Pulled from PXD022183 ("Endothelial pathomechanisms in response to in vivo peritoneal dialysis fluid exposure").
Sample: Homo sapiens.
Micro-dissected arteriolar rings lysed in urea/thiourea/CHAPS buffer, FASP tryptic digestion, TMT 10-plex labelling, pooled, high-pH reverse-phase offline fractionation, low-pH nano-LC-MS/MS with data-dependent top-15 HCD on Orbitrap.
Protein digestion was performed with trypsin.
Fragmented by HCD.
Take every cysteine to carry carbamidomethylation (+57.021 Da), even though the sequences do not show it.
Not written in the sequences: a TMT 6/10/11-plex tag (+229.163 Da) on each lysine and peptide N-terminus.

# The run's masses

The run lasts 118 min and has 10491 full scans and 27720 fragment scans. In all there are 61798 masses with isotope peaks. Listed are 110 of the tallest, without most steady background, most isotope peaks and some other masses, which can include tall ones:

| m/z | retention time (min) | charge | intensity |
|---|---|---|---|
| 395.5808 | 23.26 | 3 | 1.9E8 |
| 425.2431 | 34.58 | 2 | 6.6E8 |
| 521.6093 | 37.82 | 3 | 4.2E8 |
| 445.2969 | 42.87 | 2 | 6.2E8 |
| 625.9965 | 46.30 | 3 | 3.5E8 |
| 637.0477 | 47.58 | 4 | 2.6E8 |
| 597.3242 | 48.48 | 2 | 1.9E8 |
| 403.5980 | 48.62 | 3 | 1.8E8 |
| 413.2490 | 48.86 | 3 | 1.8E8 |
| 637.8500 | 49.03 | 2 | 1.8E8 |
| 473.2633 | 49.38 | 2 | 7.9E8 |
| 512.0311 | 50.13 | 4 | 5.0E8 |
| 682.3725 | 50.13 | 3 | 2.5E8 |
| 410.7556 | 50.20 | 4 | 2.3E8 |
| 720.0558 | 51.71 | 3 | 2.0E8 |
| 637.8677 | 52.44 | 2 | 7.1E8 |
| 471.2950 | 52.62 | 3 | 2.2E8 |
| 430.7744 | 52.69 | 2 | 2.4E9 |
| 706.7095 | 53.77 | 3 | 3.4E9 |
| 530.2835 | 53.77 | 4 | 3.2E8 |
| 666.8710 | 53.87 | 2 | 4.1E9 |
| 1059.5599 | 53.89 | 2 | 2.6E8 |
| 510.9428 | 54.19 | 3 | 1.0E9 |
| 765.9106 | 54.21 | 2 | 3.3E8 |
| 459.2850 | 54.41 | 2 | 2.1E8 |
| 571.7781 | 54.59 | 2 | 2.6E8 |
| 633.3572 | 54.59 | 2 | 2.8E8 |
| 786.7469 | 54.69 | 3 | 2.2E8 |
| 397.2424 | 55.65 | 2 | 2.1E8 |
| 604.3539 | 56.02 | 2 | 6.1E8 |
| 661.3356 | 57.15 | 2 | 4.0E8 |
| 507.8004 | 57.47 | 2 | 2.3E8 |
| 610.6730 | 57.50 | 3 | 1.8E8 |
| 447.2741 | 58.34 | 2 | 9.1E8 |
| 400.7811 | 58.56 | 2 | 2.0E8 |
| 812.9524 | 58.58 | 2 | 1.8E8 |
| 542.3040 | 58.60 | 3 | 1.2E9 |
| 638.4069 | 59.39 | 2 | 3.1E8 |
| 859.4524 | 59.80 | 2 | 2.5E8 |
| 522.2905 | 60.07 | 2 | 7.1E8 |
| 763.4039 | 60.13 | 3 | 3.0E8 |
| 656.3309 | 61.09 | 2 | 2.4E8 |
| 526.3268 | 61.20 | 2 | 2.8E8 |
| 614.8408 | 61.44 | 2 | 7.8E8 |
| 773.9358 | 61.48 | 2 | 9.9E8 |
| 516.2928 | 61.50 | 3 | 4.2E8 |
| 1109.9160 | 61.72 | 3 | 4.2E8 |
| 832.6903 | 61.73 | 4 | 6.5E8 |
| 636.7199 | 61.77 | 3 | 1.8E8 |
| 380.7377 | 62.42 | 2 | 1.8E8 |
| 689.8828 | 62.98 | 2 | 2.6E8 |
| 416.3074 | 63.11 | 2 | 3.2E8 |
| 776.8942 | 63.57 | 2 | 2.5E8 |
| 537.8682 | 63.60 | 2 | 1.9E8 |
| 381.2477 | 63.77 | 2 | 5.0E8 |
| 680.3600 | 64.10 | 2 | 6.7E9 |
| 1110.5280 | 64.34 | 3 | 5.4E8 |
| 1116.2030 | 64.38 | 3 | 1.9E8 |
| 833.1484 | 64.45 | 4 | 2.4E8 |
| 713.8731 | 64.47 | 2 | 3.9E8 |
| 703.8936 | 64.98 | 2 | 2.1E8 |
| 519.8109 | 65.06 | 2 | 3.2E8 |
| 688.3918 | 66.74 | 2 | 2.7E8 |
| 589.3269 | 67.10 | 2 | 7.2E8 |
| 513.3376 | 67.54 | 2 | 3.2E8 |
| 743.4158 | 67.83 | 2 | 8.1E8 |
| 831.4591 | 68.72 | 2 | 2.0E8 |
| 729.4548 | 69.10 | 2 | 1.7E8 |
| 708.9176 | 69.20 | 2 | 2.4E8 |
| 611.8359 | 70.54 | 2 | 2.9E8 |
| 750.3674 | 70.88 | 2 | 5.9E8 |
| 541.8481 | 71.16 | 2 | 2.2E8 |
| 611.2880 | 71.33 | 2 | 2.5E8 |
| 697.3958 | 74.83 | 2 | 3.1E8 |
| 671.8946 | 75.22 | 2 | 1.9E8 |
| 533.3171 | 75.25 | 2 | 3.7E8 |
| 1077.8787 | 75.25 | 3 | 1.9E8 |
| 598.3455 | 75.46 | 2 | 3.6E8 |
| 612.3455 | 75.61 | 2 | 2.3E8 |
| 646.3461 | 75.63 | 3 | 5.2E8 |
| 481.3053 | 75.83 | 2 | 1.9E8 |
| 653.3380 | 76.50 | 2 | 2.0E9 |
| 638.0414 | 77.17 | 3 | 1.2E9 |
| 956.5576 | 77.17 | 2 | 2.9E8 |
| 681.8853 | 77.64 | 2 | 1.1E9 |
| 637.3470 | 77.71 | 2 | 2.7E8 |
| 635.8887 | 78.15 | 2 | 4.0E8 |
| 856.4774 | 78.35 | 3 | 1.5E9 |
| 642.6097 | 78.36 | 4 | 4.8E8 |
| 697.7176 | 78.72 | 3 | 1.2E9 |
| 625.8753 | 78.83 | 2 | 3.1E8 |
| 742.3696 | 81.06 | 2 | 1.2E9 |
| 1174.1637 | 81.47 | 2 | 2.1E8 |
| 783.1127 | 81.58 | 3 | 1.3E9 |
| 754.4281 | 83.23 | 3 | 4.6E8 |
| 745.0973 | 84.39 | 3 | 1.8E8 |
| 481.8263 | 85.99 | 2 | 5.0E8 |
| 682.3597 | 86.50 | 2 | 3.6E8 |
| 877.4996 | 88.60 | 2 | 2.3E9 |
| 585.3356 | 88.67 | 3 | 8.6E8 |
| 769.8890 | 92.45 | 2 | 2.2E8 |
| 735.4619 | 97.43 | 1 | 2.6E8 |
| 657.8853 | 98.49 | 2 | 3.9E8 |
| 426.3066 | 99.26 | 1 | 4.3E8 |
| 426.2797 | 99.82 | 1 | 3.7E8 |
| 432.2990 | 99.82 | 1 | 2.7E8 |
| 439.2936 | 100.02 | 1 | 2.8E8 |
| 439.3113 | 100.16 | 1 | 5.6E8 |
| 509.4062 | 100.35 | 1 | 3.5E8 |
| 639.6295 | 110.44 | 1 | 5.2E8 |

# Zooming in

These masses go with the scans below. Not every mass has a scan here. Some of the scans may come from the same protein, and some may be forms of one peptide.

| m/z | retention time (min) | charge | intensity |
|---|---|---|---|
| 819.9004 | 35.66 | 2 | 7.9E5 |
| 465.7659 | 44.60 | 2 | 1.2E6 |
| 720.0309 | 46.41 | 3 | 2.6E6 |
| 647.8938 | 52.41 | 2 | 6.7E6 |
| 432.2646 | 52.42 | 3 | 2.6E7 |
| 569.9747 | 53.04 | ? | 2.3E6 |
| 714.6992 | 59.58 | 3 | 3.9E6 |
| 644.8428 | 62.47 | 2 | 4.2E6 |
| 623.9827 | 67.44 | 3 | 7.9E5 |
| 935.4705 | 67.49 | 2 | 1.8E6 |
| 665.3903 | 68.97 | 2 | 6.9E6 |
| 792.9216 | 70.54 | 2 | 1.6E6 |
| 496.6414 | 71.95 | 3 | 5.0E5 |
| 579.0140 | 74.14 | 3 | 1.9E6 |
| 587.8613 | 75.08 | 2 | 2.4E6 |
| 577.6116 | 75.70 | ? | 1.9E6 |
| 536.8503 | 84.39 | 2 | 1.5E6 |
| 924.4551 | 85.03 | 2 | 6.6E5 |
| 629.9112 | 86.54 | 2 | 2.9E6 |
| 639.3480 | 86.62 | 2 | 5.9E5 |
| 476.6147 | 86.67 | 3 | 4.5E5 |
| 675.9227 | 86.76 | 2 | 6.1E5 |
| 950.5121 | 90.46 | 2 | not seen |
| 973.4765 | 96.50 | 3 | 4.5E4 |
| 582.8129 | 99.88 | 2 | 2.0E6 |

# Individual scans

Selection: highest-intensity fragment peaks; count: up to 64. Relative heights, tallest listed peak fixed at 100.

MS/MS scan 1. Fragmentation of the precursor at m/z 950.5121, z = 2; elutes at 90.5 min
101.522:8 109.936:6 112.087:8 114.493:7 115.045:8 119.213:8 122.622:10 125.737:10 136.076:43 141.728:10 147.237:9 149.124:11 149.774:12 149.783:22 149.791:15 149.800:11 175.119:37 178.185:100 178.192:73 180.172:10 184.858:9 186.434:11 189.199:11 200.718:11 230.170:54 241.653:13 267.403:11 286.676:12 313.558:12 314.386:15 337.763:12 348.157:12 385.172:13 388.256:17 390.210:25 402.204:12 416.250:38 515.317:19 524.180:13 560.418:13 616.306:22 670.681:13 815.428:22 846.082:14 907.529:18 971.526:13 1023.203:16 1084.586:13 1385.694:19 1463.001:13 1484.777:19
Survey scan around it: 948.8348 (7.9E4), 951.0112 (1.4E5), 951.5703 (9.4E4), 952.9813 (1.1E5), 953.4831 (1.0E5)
Assignment: WVEGNGVLSLPEGTGR [very high, 99%]
From: Polyunsaturated fatty acid lipoxygenase ALOX15 (ALOX15, P16050)
Fragment annotation:
112.087 imm. R-NH3
175.119 y1
230.170 cleaved tag
385.172 internal PEGT
388.256 a1
390.210 y4
416.250 b1
515.317 b2
616.306 y6
815.428 b5
971.526 b7
1084.586 b8
1385.694 y14
1484.777 y15

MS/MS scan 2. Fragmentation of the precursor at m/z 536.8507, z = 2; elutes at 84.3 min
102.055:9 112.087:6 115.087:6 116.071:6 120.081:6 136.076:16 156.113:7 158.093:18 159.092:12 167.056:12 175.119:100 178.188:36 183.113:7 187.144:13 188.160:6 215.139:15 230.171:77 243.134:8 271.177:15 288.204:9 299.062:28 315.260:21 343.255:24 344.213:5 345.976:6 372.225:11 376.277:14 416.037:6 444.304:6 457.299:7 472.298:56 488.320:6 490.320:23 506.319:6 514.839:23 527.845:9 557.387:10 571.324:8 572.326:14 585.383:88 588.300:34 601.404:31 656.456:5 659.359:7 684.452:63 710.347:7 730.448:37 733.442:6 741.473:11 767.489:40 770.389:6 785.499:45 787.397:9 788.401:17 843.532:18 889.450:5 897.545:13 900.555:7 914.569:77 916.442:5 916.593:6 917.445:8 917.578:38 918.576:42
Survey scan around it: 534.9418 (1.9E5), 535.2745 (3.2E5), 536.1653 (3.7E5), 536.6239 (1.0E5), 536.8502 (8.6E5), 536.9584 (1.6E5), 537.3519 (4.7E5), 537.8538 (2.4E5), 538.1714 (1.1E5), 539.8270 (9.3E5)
Assignment: IEIVTLR [very high, 99%]
From: Rab GTPase-binding effector protein 2 (RABEP2, Q9H5N1)
Fragment annotation:
102.055 imm. E
112.087 imm. R-NH3
158.093 y1-NH3
175.119 y1
187.144 internal TL-CO
215.139 internal TL
230.171 cleaved tag
243.134 internal EI
271.177 y2-NH3
288.204 y2
315.260 a1
343.255 b1
372.225 y3-NH3
444.304 a2
472.298 b2
488.320 y4
527.845 prec-H2O²⁺
557.387 a3
585.383 b3
601.404 y5
656.456 a4
684.452 b4
730.448 y6
767.489 b5-H2O
785.499 b5

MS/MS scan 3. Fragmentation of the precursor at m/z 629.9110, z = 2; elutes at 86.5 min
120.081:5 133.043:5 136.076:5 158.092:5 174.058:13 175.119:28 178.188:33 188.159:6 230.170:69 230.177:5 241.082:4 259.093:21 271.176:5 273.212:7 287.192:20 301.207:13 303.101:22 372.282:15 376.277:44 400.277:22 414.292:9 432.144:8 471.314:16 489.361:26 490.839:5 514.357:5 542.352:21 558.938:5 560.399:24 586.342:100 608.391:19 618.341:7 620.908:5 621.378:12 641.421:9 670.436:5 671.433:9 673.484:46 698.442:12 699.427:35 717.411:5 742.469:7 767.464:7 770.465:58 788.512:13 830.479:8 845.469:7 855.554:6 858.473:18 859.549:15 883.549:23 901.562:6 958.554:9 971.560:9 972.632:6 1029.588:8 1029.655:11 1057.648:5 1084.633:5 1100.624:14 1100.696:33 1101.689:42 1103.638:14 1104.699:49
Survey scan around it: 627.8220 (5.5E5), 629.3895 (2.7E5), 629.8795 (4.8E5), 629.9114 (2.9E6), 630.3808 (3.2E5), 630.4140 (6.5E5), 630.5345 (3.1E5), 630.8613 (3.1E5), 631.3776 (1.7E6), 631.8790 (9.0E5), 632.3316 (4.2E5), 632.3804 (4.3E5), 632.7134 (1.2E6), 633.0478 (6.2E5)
Assignment: GLADLAIK [very high, 99%]
From: Polyunsaturated fatty acid lipoxygenase ALOX15 (ALOX15, P16050)
Fragment annotation:
230.170 cleaved tag
287.192 b1
372.282 a2
376.277 y1
400.277 b2
471.314 b3
489.361 y2
560.399 y3
586.342 b4
620.908 prec-H2O²⁺
671.433 a5
673.484 y4
699.427 b5
742.469 a6
770.465 b6
788.512 y5
855.554 a7
859.549 y6
883.549 b7
972.632 y7

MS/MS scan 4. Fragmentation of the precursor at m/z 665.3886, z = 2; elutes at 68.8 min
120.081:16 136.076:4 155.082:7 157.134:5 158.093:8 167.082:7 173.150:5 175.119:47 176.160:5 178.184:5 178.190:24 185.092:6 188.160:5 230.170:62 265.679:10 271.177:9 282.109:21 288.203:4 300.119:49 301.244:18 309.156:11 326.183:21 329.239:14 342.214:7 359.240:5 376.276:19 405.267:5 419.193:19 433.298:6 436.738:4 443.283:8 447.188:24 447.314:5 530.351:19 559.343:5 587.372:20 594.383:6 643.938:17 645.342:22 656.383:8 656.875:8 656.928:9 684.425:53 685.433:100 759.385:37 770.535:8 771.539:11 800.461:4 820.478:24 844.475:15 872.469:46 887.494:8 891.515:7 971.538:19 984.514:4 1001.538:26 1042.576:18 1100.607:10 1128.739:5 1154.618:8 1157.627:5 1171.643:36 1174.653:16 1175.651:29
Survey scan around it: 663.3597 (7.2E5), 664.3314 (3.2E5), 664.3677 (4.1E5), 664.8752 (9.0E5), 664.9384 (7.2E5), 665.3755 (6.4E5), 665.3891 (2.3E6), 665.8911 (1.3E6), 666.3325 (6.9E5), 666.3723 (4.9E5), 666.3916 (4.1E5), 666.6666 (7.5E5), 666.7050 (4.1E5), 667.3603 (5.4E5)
Assignment: VNSDGGLVALR [very high, 99%]
From: Cadherin-13 (CDH13, P55290)
Fragment annotation:
158.093 y1-NH3
175.119 y1
230.170 cleaved tag
271.177 y2-NH3
288.203 y2
301.244 a1
329.239 b1
342.214 y3-NH3
359.240 y3
443.283 b2
645.342 b4
656.383 prec-H2O²⁺
656.875 prec-NH3²⁺
685.433 y7
759.385 b6
800.461 y8
844.475 a7
872.469 b7
887.494 y9
971.538 b8
984.514 y10-NH3
1001.538 y10
1042.576 b9

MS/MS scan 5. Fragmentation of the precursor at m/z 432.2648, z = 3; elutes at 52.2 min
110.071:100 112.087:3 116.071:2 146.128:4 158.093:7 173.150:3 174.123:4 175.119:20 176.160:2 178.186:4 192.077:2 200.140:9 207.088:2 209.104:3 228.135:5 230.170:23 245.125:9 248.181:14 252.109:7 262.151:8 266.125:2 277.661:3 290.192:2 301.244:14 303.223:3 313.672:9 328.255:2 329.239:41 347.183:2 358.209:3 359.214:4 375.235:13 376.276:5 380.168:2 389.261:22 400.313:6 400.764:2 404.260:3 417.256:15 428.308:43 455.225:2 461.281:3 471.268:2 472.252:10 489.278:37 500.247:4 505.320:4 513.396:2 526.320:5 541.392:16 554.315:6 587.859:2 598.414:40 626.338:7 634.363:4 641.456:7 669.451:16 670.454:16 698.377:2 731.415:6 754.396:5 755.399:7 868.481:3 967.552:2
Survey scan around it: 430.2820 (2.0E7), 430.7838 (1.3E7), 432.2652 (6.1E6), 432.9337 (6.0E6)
Assignment: VVLGAHNLSR [very high, 99%]
From: Neutrophil elastase (ELANE, P08246)
Fragment annotation:
110.071 imm. H
112.087 imm. R-NH3
158.093 y1-NH3
175.119 y1
200.140 internal NL-CO
209.104 internal AH
228.135 internal NL
230.170 cleaved tag
245.125 y2-NH3
252.109 internal HN
262.151 y2
266.125 internal GAH
301.244 a1
313.672 y5²⁺
329.239 b1
358.209 y3-NH3
375.235 y3
380.168 internal GAHN
400.313 a2
428.308 b2
471.268 y4-H2O
472.252 y4-NH3
489.278 y4
513.396 a3
541.392 b3
598.414 b4
626.338 y5
641.456 a5
669.451 b5
754.396 y7

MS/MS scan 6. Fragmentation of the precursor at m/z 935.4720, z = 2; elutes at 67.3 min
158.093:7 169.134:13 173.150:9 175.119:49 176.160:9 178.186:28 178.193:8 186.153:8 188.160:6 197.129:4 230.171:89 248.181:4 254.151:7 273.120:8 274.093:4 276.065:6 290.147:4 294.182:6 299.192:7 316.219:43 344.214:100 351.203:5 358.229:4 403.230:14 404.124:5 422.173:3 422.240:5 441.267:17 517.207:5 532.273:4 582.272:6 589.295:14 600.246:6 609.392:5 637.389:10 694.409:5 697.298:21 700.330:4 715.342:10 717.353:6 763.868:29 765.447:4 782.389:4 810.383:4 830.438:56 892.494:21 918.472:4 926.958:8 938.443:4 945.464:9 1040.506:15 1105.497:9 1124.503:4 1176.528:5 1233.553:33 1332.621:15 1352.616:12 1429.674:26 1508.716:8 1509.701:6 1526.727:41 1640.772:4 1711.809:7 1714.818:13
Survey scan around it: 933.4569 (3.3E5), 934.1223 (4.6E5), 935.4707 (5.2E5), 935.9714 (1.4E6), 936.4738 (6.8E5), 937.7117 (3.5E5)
Assignment: NPPVGACDLQGELDR [very high, 99%]
From: Nucleoside diphosphate-linked moiety X motif 6 (NUDT6, P53370)
Fragment annotation:
158.093 y1-NH3
169.134 internal PV-CO
175.119 y1
197.129 internal PV
230.171 cleaved tag
254.151 internal PVG
273.120 y2-NH3
276.065 internal CD
290.147 y2
294.182 internal PPV
316.219 a1
344.214 b1
351.203 internal PPVG
403.230 y3
404.124 internal GACD
422.240 internal PPVGA
441.267 b2
517.207 internal CDLQ
532.273 y4
582.272 internal PPVGAC
589.295 y5
600.246 internal PVGACD
609.392 a4
637.389 b4
694.409 b5
700.330 y6-NH3
715.342 y13²⁺
717.353 y6
763.868 y14²⁺
765.447 b6
830.438 y7
926.958 prec-NH3²⁺
945.464 y8
1040.506 b8
1105.497 y9
1176.528 y10
1233.553 y11
1332.621 y12
1429.674 y13
1508.716 y14-H2O
1509.701 y14-NH3
1526.727 y14

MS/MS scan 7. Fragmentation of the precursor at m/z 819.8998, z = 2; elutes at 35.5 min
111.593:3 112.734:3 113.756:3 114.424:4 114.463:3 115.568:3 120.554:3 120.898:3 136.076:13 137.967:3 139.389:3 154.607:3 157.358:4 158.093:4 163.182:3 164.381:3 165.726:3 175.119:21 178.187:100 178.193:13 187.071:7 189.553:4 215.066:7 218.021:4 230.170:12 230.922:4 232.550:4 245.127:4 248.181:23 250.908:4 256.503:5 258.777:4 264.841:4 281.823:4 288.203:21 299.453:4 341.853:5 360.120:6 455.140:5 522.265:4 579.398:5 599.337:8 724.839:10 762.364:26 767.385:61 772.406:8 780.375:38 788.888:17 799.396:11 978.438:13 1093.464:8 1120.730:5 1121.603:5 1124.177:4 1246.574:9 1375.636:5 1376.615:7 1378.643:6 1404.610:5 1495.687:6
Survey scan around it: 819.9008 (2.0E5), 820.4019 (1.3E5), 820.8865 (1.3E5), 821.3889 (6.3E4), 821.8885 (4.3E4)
Assignment: no peptide assigned

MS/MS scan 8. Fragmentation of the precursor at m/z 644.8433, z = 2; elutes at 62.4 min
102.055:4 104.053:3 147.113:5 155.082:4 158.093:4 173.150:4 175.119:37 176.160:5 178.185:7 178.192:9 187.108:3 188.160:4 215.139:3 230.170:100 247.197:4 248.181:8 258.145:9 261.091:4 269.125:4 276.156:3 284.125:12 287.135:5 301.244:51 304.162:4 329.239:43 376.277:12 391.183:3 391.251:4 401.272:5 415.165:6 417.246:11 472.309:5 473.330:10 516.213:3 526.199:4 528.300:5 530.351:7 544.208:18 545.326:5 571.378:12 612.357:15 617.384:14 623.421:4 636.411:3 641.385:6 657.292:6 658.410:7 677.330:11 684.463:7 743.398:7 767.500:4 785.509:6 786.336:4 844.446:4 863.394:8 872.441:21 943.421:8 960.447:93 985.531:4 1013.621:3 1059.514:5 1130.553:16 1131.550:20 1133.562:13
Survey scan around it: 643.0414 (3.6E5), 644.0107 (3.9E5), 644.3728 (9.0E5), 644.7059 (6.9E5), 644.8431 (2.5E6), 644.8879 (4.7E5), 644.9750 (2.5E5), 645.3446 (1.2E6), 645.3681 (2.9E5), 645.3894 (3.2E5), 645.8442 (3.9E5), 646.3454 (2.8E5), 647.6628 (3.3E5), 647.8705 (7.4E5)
Assignment: VPGEMEIER [very high, 99%]
From: Cytoglobin (CYGB, Q8WWM9)
Fragment annotation:
102.055 imm. E
104.053 imm. M
155.082 internal PG
158.093 y1-NH3
175.119 y1
230.170 cleaved tag
261.091 internal EM
284.125 internal PGE
287.135 y2-NH3
301.244 a1
304.162 y2
329.239 b1
415.165 internal PGEM
417.246 y3
544.208 internal PGEME
612.357 b4
657.292 internal PGEMEI
677.330 y5
743.398 b5
844.446 a6
863.394 y7
872.441 b6
943.421 y8-NH3
960.447 y8
985.531 b7

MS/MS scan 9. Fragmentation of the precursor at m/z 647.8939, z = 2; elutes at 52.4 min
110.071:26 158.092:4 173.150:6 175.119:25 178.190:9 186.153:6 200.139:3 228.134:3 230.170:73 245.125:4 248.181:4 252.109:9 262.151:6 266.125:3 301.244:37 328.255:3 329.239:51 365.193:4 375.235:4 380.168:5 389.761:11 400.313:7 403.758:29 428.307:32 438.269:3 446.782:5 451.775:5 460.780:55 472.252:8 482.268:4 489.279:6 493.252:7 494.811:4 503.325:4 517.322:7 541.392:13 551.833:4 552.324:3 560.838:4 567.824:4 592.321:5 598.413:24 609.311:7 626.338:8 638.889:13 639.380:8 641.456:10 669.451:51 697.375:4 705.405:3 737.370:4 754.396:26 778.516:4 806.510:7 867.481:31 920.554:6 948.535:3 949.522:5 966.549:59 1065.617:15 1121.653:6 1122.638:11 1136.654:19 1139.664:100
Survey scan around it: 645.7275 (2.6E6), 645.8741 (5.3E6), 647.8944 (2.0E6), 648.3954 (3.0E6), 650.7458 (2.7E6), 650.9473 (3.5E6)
Same neutral mass as scan 5, in a different charge state and at about the same time. Recurring here: scan 5's b4, b5, y1, y2, y3, y4, y5 and y7.
Assignment: VVLGAHNLSR [very high, 99%]
From: Neutrophil elastase (ELANE, P08246)
Fragment annotation:
110.071 imm. H
158.092 y1-NH3
175.119 y1
200.139 internal NL-CO
228.134 internal NL
230.170 cleaved tag
245.125 y2-NH3
252.109 internal HN
262.151 y2
266.125 internal GAH
301.244 a1
329.239 b1
365.193 internal HNL
375.235 y3
380.168 internal GAHN
400.313 a2
403.758 b6²⁺
428.307 b2
451.775 b7-H2O²⁺
460.780 b7²⁺
472.252 y4-NH3
489.279 y4
517.322 b8²⁺
541.392 b3
551.833 b9-H2O²⁺
552.324 b9-NH3²⁺
560.838 b9²⁺
598.413 b4
609.311 y5-NH3
626.338 y5
638.889 prec-H2O²⁺
639.380 prec-NH3²⁺
641.456 a5
669.451 b5
697.375 y6
737.370 y7-NH3
754.396 y7
778.516 a6
806.510 b6
867.481 y8
920.554 b7
948.535 y9-H2O
949.522 y9-NH3
966.549 y9

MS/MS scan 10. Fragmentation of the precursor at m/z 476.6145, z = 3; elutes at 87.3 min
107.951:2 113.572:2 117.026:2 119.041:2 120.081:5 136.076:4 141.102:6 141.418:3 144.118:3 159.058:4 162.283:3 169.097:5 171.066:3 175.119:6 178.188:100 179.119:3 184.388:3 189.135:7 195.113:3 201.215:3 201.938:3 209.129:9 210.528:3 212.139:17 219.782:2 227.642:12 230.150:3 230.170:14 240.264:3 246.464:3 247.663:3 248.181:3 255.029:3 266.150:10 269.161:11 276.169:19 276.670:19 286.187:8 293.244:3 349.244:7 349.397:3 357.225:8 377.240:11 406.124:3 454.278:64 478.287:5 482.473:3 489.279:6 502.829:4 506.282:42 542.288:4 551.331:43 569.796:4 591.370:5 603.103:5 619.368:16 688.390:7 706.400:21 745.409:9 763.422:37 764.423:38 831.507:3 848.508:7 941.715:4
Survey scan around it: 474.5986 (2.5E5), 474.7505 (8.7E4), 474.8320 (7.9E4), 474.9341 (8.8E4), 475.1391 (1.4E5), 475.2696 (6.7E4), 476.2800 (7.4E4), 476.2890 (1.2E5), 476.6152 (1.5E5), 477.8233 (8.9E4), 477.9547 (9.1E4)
Assignment: unknown

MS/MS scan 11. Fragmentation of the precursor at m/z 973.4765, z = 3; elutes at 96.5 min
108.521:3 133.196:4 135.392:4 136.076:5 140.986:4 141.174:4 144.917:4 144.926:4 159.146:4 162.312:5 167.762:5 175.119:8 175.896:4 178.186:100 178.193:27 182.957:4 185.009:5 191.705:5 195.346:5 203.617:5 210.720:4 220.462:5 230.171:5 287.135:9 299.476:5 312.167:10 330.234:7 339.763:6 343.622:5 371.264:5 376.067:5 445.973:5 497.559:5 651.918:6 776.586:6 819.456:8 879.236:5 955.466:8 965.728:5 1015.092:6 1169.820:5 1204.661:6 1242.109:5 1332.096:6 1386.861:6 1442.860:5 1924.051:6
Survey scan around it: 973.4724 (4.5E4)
Assignment: unknown

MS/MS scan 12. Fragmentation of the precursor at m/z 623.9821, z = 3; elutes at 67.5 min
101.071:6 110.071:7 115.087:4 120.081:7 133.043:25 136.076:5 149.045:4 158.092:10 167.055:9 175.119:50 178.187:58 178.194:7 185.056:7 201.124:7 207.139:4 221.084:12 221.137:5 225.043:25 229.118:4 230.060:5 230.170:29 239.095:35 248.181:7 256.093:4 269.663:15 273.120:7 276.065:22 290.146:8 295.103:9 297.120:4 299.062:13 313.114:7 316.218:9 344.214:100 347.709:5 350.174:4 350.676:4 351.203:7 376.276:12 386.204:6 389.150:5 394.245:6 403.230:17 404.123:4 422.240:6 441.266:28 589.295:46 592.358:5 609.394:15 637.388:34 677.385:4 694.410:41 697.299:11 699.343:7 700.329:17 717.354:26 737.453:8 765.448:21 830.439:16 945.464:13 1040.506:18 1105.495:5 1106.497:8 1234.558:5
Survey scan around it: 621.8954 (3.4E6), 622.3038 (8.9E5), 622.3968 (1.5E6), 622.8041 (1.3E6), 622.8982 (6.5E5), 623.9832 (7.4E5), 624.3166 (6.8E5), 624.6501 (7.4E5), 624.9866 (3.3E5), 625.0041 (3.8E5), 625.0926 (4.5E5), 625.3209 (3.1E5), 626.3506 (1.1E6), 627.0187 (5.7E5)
Same neutral mass as scan 6, at another charge and at about the same time. The peaks in common include scan 6's y1, y2, y3, y5, y6, y7, y8 and y9.
Assignment: NPPVGACDLQGELDR [very high, 99%]
From: Nucleoside diphosphate-linked moiety X motif 6 (NUDT6, P53370)
Fragment annotation:
101.071 imm. Q
133.043 imm. C(cam)
158.092 y1-NH3
175.119 y1
201.124 internal DL-CO
229.118 internal DL
230.170 cleaved tag
273.120 y2-NH3
276.065 internal CD
290.146 y2
316.218 a1
344.214 b1
350.174 y6-H2O²⁺
351.203 internal PPVG
386.204 y3-NH3
389.150 internal CDL
403.230 y3
404.123 internal GACD
422.240 internal PPVGA
441.266 b2
589.295 y5
609.394 a4
637.388 b4
677.385 b5-NH3
694.410 b5
699.343 y6-H2O
700.329 y6-NH3
717.354 y6
737.453 a6
765.448 b6
830.439 y7
945.464 y8
1040.506 b8
1105.495 y9

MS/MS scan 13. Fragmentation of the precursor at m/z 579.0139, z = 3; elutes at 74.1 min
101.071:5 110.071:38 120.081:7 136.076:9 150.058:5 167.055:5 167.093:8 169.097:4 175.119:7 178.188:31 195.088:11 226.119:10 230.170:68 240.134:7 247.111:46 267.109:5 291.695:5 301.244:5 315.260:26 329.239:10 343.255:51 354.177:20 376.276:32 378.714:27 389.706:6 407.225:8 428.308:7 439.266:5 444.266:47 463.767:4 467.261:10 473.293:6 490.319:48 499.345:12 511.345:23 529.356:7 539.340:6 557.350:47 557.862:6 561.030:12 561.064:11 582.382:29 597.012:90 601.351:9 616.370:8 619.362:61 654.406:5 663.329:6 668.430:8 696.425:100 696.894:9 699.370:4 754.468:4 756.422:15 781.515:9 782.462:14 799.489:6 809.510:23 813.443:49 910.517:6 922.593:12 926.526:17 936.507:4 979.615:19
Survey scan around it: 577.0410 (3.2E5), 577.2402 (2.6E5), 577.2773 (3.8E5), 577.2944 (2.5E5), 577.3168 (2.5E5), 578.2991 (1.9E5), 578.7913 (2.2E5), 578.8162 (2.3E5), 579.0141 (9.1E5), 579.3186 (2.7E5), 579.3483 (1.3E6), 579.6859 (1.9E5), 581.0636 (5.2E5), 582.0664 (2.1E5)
Assignment: IPAANILGHENK [very high, 99%]
From: Isovaleryl-CoA dehydrogenase, mitochondrial (IVD, P26440)
Fragment annotation:
110.071 imm. H
167.093 internal GH-CO
169.097 internal PA
195.088 internal GH
230.170 cleaved tag
240.134 internal PAA
267.109 internal HE
315.260 a1
343.255 b1
354.177 internal PAAN
376.276 y1
378.714 y4²⁺
407.225 y5²⁺
463.767 y6²⁺
467.261 internal PAANI
473.293 y2-NH3
490.319 y2
511.345 b3
582.382 b4
601.351 y3-H2O
619.362 y3
668.430 a5
696.425 b5
696.894 y11²⁺
756.422 y4
781.515 a6
809.510 b6
813.443 y5
922.593 b7
926.526 y6
979.615 b8

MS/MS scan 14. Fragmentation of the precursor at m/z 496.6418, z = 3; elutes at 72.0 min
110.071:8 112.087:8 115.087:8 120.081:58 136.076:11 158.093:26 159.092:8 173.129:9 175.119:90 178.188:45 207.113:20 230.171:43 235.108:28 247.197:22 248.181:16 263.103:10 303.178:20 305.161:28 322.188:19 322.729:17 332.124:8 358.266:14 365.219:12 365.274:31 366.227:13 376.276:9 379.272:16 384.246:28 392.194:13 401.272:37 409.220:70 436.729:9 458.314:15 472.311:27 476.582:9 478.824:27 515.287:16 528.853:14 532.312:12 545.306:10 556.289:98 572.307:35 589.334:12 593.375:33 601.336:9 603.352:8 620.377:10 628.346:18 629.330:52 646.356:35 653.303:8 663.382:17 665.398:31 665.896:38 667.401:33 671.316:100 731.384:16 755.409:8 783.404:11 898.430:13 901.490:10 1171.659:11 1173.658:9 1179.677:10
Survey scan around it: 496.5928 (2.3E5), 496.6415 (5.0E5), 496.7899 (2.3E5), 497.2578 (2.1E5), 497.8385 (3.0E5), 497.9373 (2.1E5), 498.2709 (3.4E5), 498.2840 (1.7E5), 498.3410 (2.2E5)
Assignment: KGIWLEAGR [very high, 99%]
From: Talin-2 (TLN2, Q9Y4G6)
Fragment annotation:
112.087 imm. R-NH3
158.093 y1-NH3
159.092 imm. W
175.119 y1
230.171 cleaved tag
303.178 y3
322.729 b2²⁺
379.272 b3²⁺
472.311 b4²⁺
528.853 b5²⁺
545.306 y5
593.375 b6²⁺
620.377 b7-NH3²⁺
731.384 y6
901.490 y8

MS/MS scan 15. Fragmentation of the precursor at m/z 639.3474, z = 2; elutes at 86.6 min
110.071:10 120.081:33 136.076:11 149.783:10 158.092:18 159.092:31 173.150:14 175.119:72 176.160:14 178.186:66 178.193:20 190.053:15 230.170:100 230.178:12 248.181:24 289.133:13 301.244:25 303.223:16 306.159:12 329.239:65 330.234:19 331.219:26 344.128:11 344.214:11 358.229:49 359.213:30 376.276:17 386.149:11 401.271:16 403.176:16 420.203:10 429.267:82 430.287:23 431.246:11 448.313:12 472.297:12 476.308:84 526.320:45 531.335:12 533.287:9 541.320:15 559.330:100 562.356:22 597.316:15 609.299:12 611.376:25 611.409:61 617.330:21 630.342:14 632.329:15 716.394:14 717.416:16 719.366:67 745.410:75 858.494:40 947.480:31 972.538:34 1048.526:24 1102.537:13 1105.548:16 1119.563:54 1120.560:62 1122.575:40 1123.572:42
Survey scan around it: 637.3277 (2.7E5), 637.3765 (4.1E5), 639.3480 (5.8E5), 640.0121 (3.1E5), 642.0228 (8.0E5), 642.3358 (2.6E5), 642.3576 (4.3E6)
Assignment: TVEWLNMR [very high, 99%]
From: Patatin-like phospholipase domain-containing protein 6 (PNPLA6, Q8IY17) (or a close relative)
Fragment annotation:
158.092 y1-NH3
159.092 imm. W
175.119 y1
230.170 cleaved tag
289.133 y2-NH3
303.223 a1
306.159 y2
331.219 b1
403.176 y3-NH3
420.203 y3
430.287 b2
531.335 a3
533.287 y4
541.320 b3-H2O
559.330 b3
630.342 prec-H2O²⁺
717.416 a4
719.366 y5
745.410 b4
858.494 b5
947.480 y7
972.538 b6

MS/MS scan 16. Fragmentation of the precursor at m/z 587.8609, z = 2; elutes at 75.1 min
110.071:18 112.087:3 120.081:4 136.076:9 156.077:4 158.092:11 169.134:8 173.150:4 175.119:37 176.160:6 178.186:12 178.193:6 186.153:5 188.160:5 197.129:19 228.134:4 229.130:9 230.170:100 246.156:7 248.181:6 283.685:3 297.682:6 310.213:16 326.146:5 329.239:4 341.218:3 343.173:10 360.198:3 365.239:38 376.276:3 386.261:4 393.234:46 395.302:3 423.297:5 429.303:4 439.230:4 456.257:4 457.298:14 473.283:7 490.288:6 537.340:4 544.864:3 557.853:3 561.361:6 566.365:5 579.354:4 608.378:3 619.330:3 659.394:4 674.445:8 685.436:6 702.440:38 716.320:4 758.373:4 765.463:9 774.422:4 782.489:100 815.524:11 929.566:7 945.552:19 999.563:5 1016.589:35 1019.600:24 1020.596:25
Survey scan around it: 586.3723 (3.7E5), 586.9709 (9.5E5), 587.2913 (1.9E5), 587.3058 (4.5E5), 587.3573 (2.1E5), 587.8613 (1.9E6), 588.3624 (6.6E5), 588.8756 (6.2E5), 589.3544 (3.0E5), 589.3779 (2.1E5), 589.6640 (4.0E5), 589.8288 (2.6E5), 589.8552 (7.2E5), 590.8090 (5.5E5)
Assignment: YPVILNAR [very high, 99%]
From: Inositol hexakisphosphate and diphosphoinositol-pentakisphosphate kinase 2 (PPIP5K2, O43314)
Fragment annotation:
112.087 imm. R-NH3
136.076 imm. Y
158.092 y1-NH3
169.134 internal PV-CO
175.119 y1
197.129 internal PV
228.134 internal LN
229.130 y2-NH3
230.170 cleaved tag
246.156 y2
310.213 internal PVI
341.218 internal ILN
343.173 y3-NH3
360.198 y3
365.239 a1
393.234 b1
423.297 internal PVIL
456.257 y4-NH3
473.283 y4
490.288 b2
537.340 internal PVILN
561.361 a3
579.354 prec-NH3²⁺
608.378 internal PVILNA
674.445 a4
685.436 y6
702.440 b4
765.463 y7-NH3
782.489 y7
815.524 b5
929.566 b6

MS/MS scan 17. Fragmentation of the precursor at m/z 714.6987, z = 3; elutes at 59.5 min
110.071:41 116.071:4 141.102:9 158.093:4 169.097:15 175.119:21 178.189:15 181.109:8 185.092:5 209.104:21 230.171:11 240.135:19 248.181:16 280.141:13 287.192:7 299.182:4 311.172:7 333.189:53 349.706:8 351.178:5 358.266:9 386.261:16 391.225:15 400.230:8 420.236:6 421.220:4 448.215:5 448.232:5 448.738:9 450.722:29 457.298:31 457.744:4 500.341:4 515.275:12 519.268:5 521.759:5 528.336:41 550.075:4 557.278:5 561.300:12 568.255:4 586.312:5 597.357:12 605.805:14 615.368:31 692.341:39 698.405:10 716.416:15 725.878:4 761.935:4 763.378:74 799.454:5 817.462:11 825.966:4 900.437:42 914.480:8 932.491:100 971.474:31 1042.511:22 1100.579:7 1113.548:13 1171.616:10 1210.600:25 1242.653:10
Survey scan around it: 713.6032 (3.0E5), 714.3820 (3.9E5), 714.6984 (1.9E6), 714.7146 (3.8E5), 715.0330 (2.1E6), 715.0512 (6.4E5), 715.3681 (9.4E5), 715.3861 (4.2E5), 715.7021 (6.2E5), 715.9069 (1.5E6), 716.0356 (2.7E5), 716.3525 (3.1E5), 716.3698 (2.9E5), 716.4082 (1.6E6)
Assignment: GVAASTTDPAAAHAMLDSAR [very high, 99%]
From: Talin-2 (TLN2, Q9Y4G6)
Fragment annotation:
110.071 imm. H
141.102 internal PA-CO
158.093 y1-NH3
169.097 internal PA
175.119 y1
181.109 internal AH-CO
209.104 internal AH
230.171 cleaved tag
240.135 internal PAA
280.141 internal AAH
287.192 b1
311.172 internal PAAA
333.189 y3
351.178 internal AAAH
358.266 a2
386.261 b2
448.215 y4
448.232 internal PAAAH
450.722 y8²⁺
457.298 b3
500.341 a4
519.268 internal PAAAHA
521.759 y10²⁺
528.336 b4
557.278 y11²⁺
561.300 y5
597.357 b5-H2O
605.805 y12²⁺
615.368 b5
692.341 y6
698.405 b6-H2O
716.416 b6
725.878 b14²⁺
763.378 y7
799.454 b7-H2O
817.462 b7
900.437 y8
914.480 b8-H2O
932.491 b8
971.474 y9
1042.511 y10
1100.579 b10
1113.548 y11
1171.616 b11
1210.600 y12
1242.653 b12

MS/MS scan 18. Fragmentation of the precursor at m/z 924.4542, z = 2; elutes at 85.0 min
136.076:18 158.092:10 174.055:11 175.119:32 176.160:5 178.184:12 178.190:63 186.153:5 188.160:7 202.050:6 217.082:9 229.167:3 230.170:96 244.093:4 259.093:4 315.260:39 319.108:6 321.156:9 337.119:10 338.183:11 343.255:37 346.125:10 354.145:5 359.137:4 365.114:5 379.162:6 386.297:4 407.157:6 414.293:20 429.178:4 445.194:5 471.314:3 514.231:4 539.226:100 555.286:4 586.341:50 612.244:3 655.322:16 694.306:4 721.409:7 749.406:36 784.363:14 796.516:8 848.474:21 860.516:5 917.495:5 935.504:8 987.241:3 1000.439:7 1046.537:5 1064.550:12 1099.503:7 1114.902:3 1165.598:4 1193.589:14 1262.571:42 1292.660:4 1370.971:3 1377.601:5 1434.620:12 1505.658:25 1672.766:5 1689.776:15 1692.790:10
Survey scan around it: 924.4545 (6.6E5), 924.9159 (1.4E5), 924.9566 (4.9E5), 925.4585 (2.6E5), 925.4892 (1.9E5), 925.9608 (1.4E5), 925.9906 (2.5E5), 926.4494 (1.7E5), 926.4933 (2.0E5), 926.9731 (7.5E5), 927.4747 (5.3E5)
Assignment: IAGDYVSEEVW[+31.9898]YR [high, 90%]
From: AP-2 complex subunit alpha-1 (AP2A1, O95782) (or a close relative)
Fragment annotation:
136.076 imm. Y
158.092 y1-NH3
175.119 y1
217.082 internal SE
230.170 cleaved tag
244.093 internal AGD
259.093 internal EE
315.260 a1
321.156 y2-NH3
338.183 y2
343.255 b1
346.125 internal SEE
386.297 a2
407.157 internal AGDY
414.293 b2
445.194 internal VSEE
471.314 b3
539.226 y3-NH3
586.341 b4
655.322 y4
721.409 a5
749.406 b5
784.363 y5
848.474 b6
917.495 b7-H2O
935.504 b7
1000.439 y7
1046.537 b8-H2O
1064.550 b8
1099.503 y8
1165.598 a9
1193.589 b9
1262.571 y9
1292.660 b10
1377.601 y10
1434.620 y11
1505.658 y12

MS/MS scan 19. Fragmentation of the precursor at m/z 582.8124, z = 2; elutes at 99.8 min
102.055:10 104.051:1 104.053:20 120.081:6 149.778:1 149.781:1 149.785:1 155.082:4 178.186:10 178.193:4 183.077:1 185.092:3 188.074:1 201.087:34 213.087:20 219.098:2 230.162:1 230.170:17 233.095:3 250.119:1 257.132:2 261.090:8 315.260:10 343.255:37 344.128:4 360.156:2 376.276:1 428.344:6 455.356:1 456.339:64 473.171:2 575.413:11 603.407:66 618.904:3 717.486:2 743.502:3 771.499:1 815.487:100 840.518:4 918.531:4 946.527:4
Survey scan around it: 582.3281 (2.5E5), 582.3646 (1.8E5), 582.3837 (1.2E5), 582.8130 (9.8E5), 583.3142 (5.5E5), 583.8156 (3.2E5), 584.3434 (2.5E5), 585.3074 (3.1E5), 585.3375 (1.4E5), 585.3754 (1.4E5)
Assignment: LLFPDMEA [high, 95%]
From: Complement C1q subcomponent subunit B (C1QB, P02746)
Fragment annotation:
102.055 imm. E
104.053 imm. M
120.081 imm. F
185.092 internal PD-CO
201.087 y2-H2O
213.087 internal PD
219.098 y2
230.170 cleaved tag
233.095 internal ME-CO
261.090 internal ME
315.260 a1
343.255 b1
344.128 internal PDM
360.156 internal FPD
428.344 a2
456.339 b2
473.171 internal PDME
575.413 a3
603.407 b3
815.487 b5
918.531 a6
946.527 b6

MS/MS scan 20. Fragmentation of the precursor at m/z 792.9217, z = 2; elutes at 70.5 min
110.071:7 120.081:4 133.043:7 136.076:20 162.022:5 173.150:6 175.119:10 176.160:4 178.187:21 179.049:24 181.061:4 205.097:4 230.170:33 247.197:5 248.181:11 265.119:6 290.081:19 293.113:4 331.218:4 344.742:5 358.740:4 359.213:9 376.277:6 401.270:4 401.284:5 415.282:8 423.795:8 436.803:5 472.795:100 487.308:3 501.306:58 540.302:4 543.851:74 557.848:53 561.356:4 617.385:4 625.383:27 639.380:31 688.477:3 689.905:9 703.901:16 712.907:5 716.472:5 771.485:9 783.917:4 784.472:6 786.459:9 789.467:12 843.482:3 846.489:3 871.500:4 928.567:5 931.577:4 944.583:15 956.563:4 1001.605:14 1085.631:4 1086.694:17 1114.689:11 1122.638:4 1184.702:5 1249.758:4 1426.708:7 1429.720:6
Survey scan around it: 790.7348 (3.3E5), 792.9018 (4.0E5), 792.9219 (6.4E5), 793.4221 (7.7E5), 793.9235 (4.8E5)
Assignment: EKLDGLYEC [very high, 99%]
From: Succinate dehydrogenase [ubiquinone] iron-sulfur subunit, mitochondrial (SDHB, P21912)
Fragment annotation:
133.043 imm. C(cam)
136.076 imm. Y
179.049 y1
230.170 cleaved tag
265.119 internal YE-CO
290.081 y2-H2O
293.113 internal YE
331.218 a1
359.213 b1
472.795 b4²⁺
501.306 b5²⁺
557.848 b6²⁺
639.380 b7²⁺
688.477 a2
703.901 b8²⁺
716.472 b2
783.917 prec-H2O²⁺
944.583 b4
1001.605 b5
1086.694 a6
1114.689 b6

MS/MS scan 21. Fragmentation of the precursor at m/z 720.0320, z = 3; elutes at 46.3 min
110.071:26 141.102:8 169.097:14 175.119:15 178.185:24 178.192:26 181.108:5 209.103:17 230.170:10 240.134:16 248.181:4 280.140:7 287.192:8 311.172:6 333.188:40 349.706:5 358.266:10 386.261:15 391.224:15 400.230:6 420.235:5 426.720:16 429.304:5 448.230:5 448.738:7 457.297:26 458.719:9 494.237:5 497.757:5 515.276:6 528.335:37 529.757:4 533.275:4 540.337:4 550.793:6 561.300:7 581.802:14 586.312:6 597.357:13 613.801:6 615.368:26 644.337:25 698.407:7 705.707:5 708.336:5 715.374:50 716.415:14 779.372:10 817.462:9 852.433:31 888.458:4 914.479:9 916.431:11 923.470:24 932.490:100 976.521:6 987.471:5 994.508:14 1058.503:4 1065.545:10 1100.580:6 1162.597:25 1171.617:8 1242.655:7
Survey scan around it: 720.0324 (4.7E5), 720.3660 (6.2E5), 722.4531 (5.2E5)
Against scan 17, this peptide measures about 16.00 Da heavier. The peaks in common include scan 17's b7, b8, b10, b11, b12, y1, y3 and y5. Shifted by that mass, divided by the ion's charge: scan 17's y6 to 708.336, y7 to 779.372, y8 to 916.431, y8²⁺ to 458.719, y9 to 987.471.
Assignment: GVAASTTDPAAAHAM[+15.9949]LDSAR [very high, 99%]
From: Talin-2 (TLN2, Q9Y4G6)
Fragment annotation:
110.071 imm. H
141.102 internal PA-CO
169.097 internal PA
175.119 y1
181.108 internal AH-CO
209.103 internal AH
230.170 cleaved tag
240.134 internal PAA
280.140 internal AAH
287.192 b1
311.172 internal PAAA
333.188 y3
358.266 a2
386.261 b2
426.720 y8-CH4SO²⁺
429.304 a3
448.230 internal PAAAH
457.297 b3
458.719 y8²⁺
494.237 y9²⁺
497.757 y10-CH4SO²⁺
528.335 b4
529.757 y10²⁺
561.300 y5
581.802 y12-CH4SO²⁺
597.357 b5-H2O
613.801 y12²⁺
615.368 b5
644.337 y6-CH4SO
698.407 b6-H2O
708.336 y6
715.374 y7-CH4SO
716.415 b6
779.372 y7
817.462 b7
852.433 y8-CH4SO
914.479 b8-H2O
916.431 y8
923.470 y9-CH4SO
932.490 b8
987.471 y9
994.508 y10-CH4SO
1058.503 y10
1065.545 y11-CH4SO
1100.580 b10
1162.597 y12-CH4SO
1171.617 b11
1242.655 b12

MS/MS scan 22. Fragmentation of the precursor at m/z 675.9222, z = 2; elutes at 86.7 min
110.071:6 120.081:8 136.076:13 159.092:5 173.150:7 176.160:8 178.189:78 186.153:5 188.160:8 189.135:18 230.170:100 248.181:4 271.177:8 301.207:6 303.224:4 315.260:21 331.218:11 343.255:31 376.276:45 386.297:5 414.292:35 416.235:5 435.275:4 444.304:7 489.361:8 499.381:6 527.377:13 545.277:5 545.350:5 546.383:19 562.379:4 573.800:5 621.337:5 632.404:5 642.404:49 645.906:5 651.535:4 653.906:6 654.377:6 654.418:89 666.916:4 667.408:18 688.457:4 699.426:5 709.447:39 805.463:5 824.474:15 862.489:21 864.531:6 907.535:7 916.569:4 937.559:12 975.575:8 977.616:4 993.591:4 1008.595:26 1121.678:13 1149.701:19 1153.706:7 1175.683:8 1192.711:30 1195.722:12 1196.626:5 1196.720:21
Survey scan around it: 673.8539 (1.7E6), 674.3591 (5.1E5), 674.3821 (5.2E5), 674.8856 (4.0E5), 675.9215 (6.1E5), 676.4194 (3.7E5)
Assignment: LAIDYGIK [moderate, 65%]; else LALDYGIK [very low, 35%]
Mass alone cannot separate the I and L versions.
From: Ras-related protein Rab-8B (RAB8B, Q92930) (or a close relative)
Fragment annotation, taking the likeliest candidate:
136.076 imm. Y
230.170 cleaved tag
315.260 a1
343.255 b1
376.276 y1
386.297 a2
414.292 b2
489.361 y2
499.381 a3
527.377 b3
546.383 y3
642.404 b4
666.916 prec-H2O²⁺
667.408 prec-NH3²⁺
709.447 y4
805.463 b5
824.474 y5
862.489 b6
937.559 y6
975.575 b7
1008.595 y7

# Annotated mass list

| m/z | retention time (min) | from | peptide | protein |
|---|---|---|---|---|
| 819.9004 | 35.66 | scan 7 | unknown | - |
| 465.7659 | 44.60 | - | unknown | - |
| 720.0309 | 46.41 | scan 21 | GVAASTTDPAAAHAM[+15.9949]LDSAR | TLN2 |
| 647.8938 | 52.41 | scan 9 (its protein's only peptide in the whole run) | VVLGAHNLSR | ELANE (rests on one peptide) |
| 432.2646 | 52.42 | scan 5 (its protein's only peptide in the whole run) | VVLGAHNLSR | ELANE (rests on one peptide) |
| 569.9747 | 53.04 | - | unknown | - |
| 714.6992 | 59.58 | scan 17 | GVAASTTDPAAAHAMLDSAR | TLN2 |
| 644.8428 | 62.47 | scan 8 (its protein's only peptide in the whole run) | VPGEMEIER | CYGB (rests on one peptide) |
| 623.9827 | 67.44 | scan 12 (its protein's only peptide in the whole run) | NPPVGACDLQGELDR | NUDT6 (rests on one peptide) |
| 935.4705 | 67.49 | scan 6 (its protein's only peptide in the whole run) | NPPVGACDLQGELDR | NUDT6 (rests on one peptide) |
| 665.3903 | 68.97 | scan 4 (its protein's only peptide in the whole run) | VNSDGGLVALR | CDH13 (rests on one peptide) |
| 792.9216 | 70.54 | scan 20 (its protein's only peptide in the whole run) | EKLDGLYEC | SDHB (rests on one peptide) |
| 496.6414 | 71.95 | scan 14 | KGIWLEAGR | TLN2 |
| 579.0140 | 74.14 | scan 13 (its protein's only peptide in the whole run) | IPAANILGHENK | IVD (rests on one peptide) |
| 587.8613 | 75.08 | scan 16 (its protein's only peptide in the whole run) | YPVILNAR | PPIP5K2 (rests on one peptide) |
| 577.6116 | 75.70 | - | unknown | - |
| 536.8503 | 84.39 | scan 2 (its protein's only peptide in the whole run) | IEIVTLR | RABEP2 (rests on one peptide) |
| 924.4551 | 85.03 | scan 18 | IAGDYVSEEVW[+31.9898]YR | AP2A1 (or a close relative) |
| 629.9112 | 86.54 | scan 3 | GLADLAIK | ALOX15 |
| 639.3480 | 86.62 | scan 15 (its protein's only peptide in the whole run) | TVEWLNMR | PNPLA6 (or a close relative) (rests on one peptide) |
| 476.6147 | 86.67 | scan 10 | unknown | - |
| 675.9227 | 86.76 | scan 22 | LAIDYGIK (I or L uncertain) | RAB8B (or a close relative) |
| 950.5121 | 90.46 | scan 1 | WVEGNGVLSLPEGTGR | ALOX15 |
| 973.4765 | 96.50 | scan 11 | unknown | - |
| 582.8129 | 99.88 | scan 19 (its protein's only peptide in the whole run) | LLFPDMEA | C1QB (rests on one peptide) |

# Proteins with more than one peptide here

- Scans 1 and 3: 2 peptides of Polyunsaturated fatty acid lipoxygenase ALOX15 (ALOX15, P16050). These scans cover residues 99-114 and 181-188 of its 662 residues.
- Scans 14, 17 and 21: 2 peptides of Talin-2 (TLN2, Q9Y4G6). These scans cover residues 60-68 and 1139-1158 of its 2542 residues.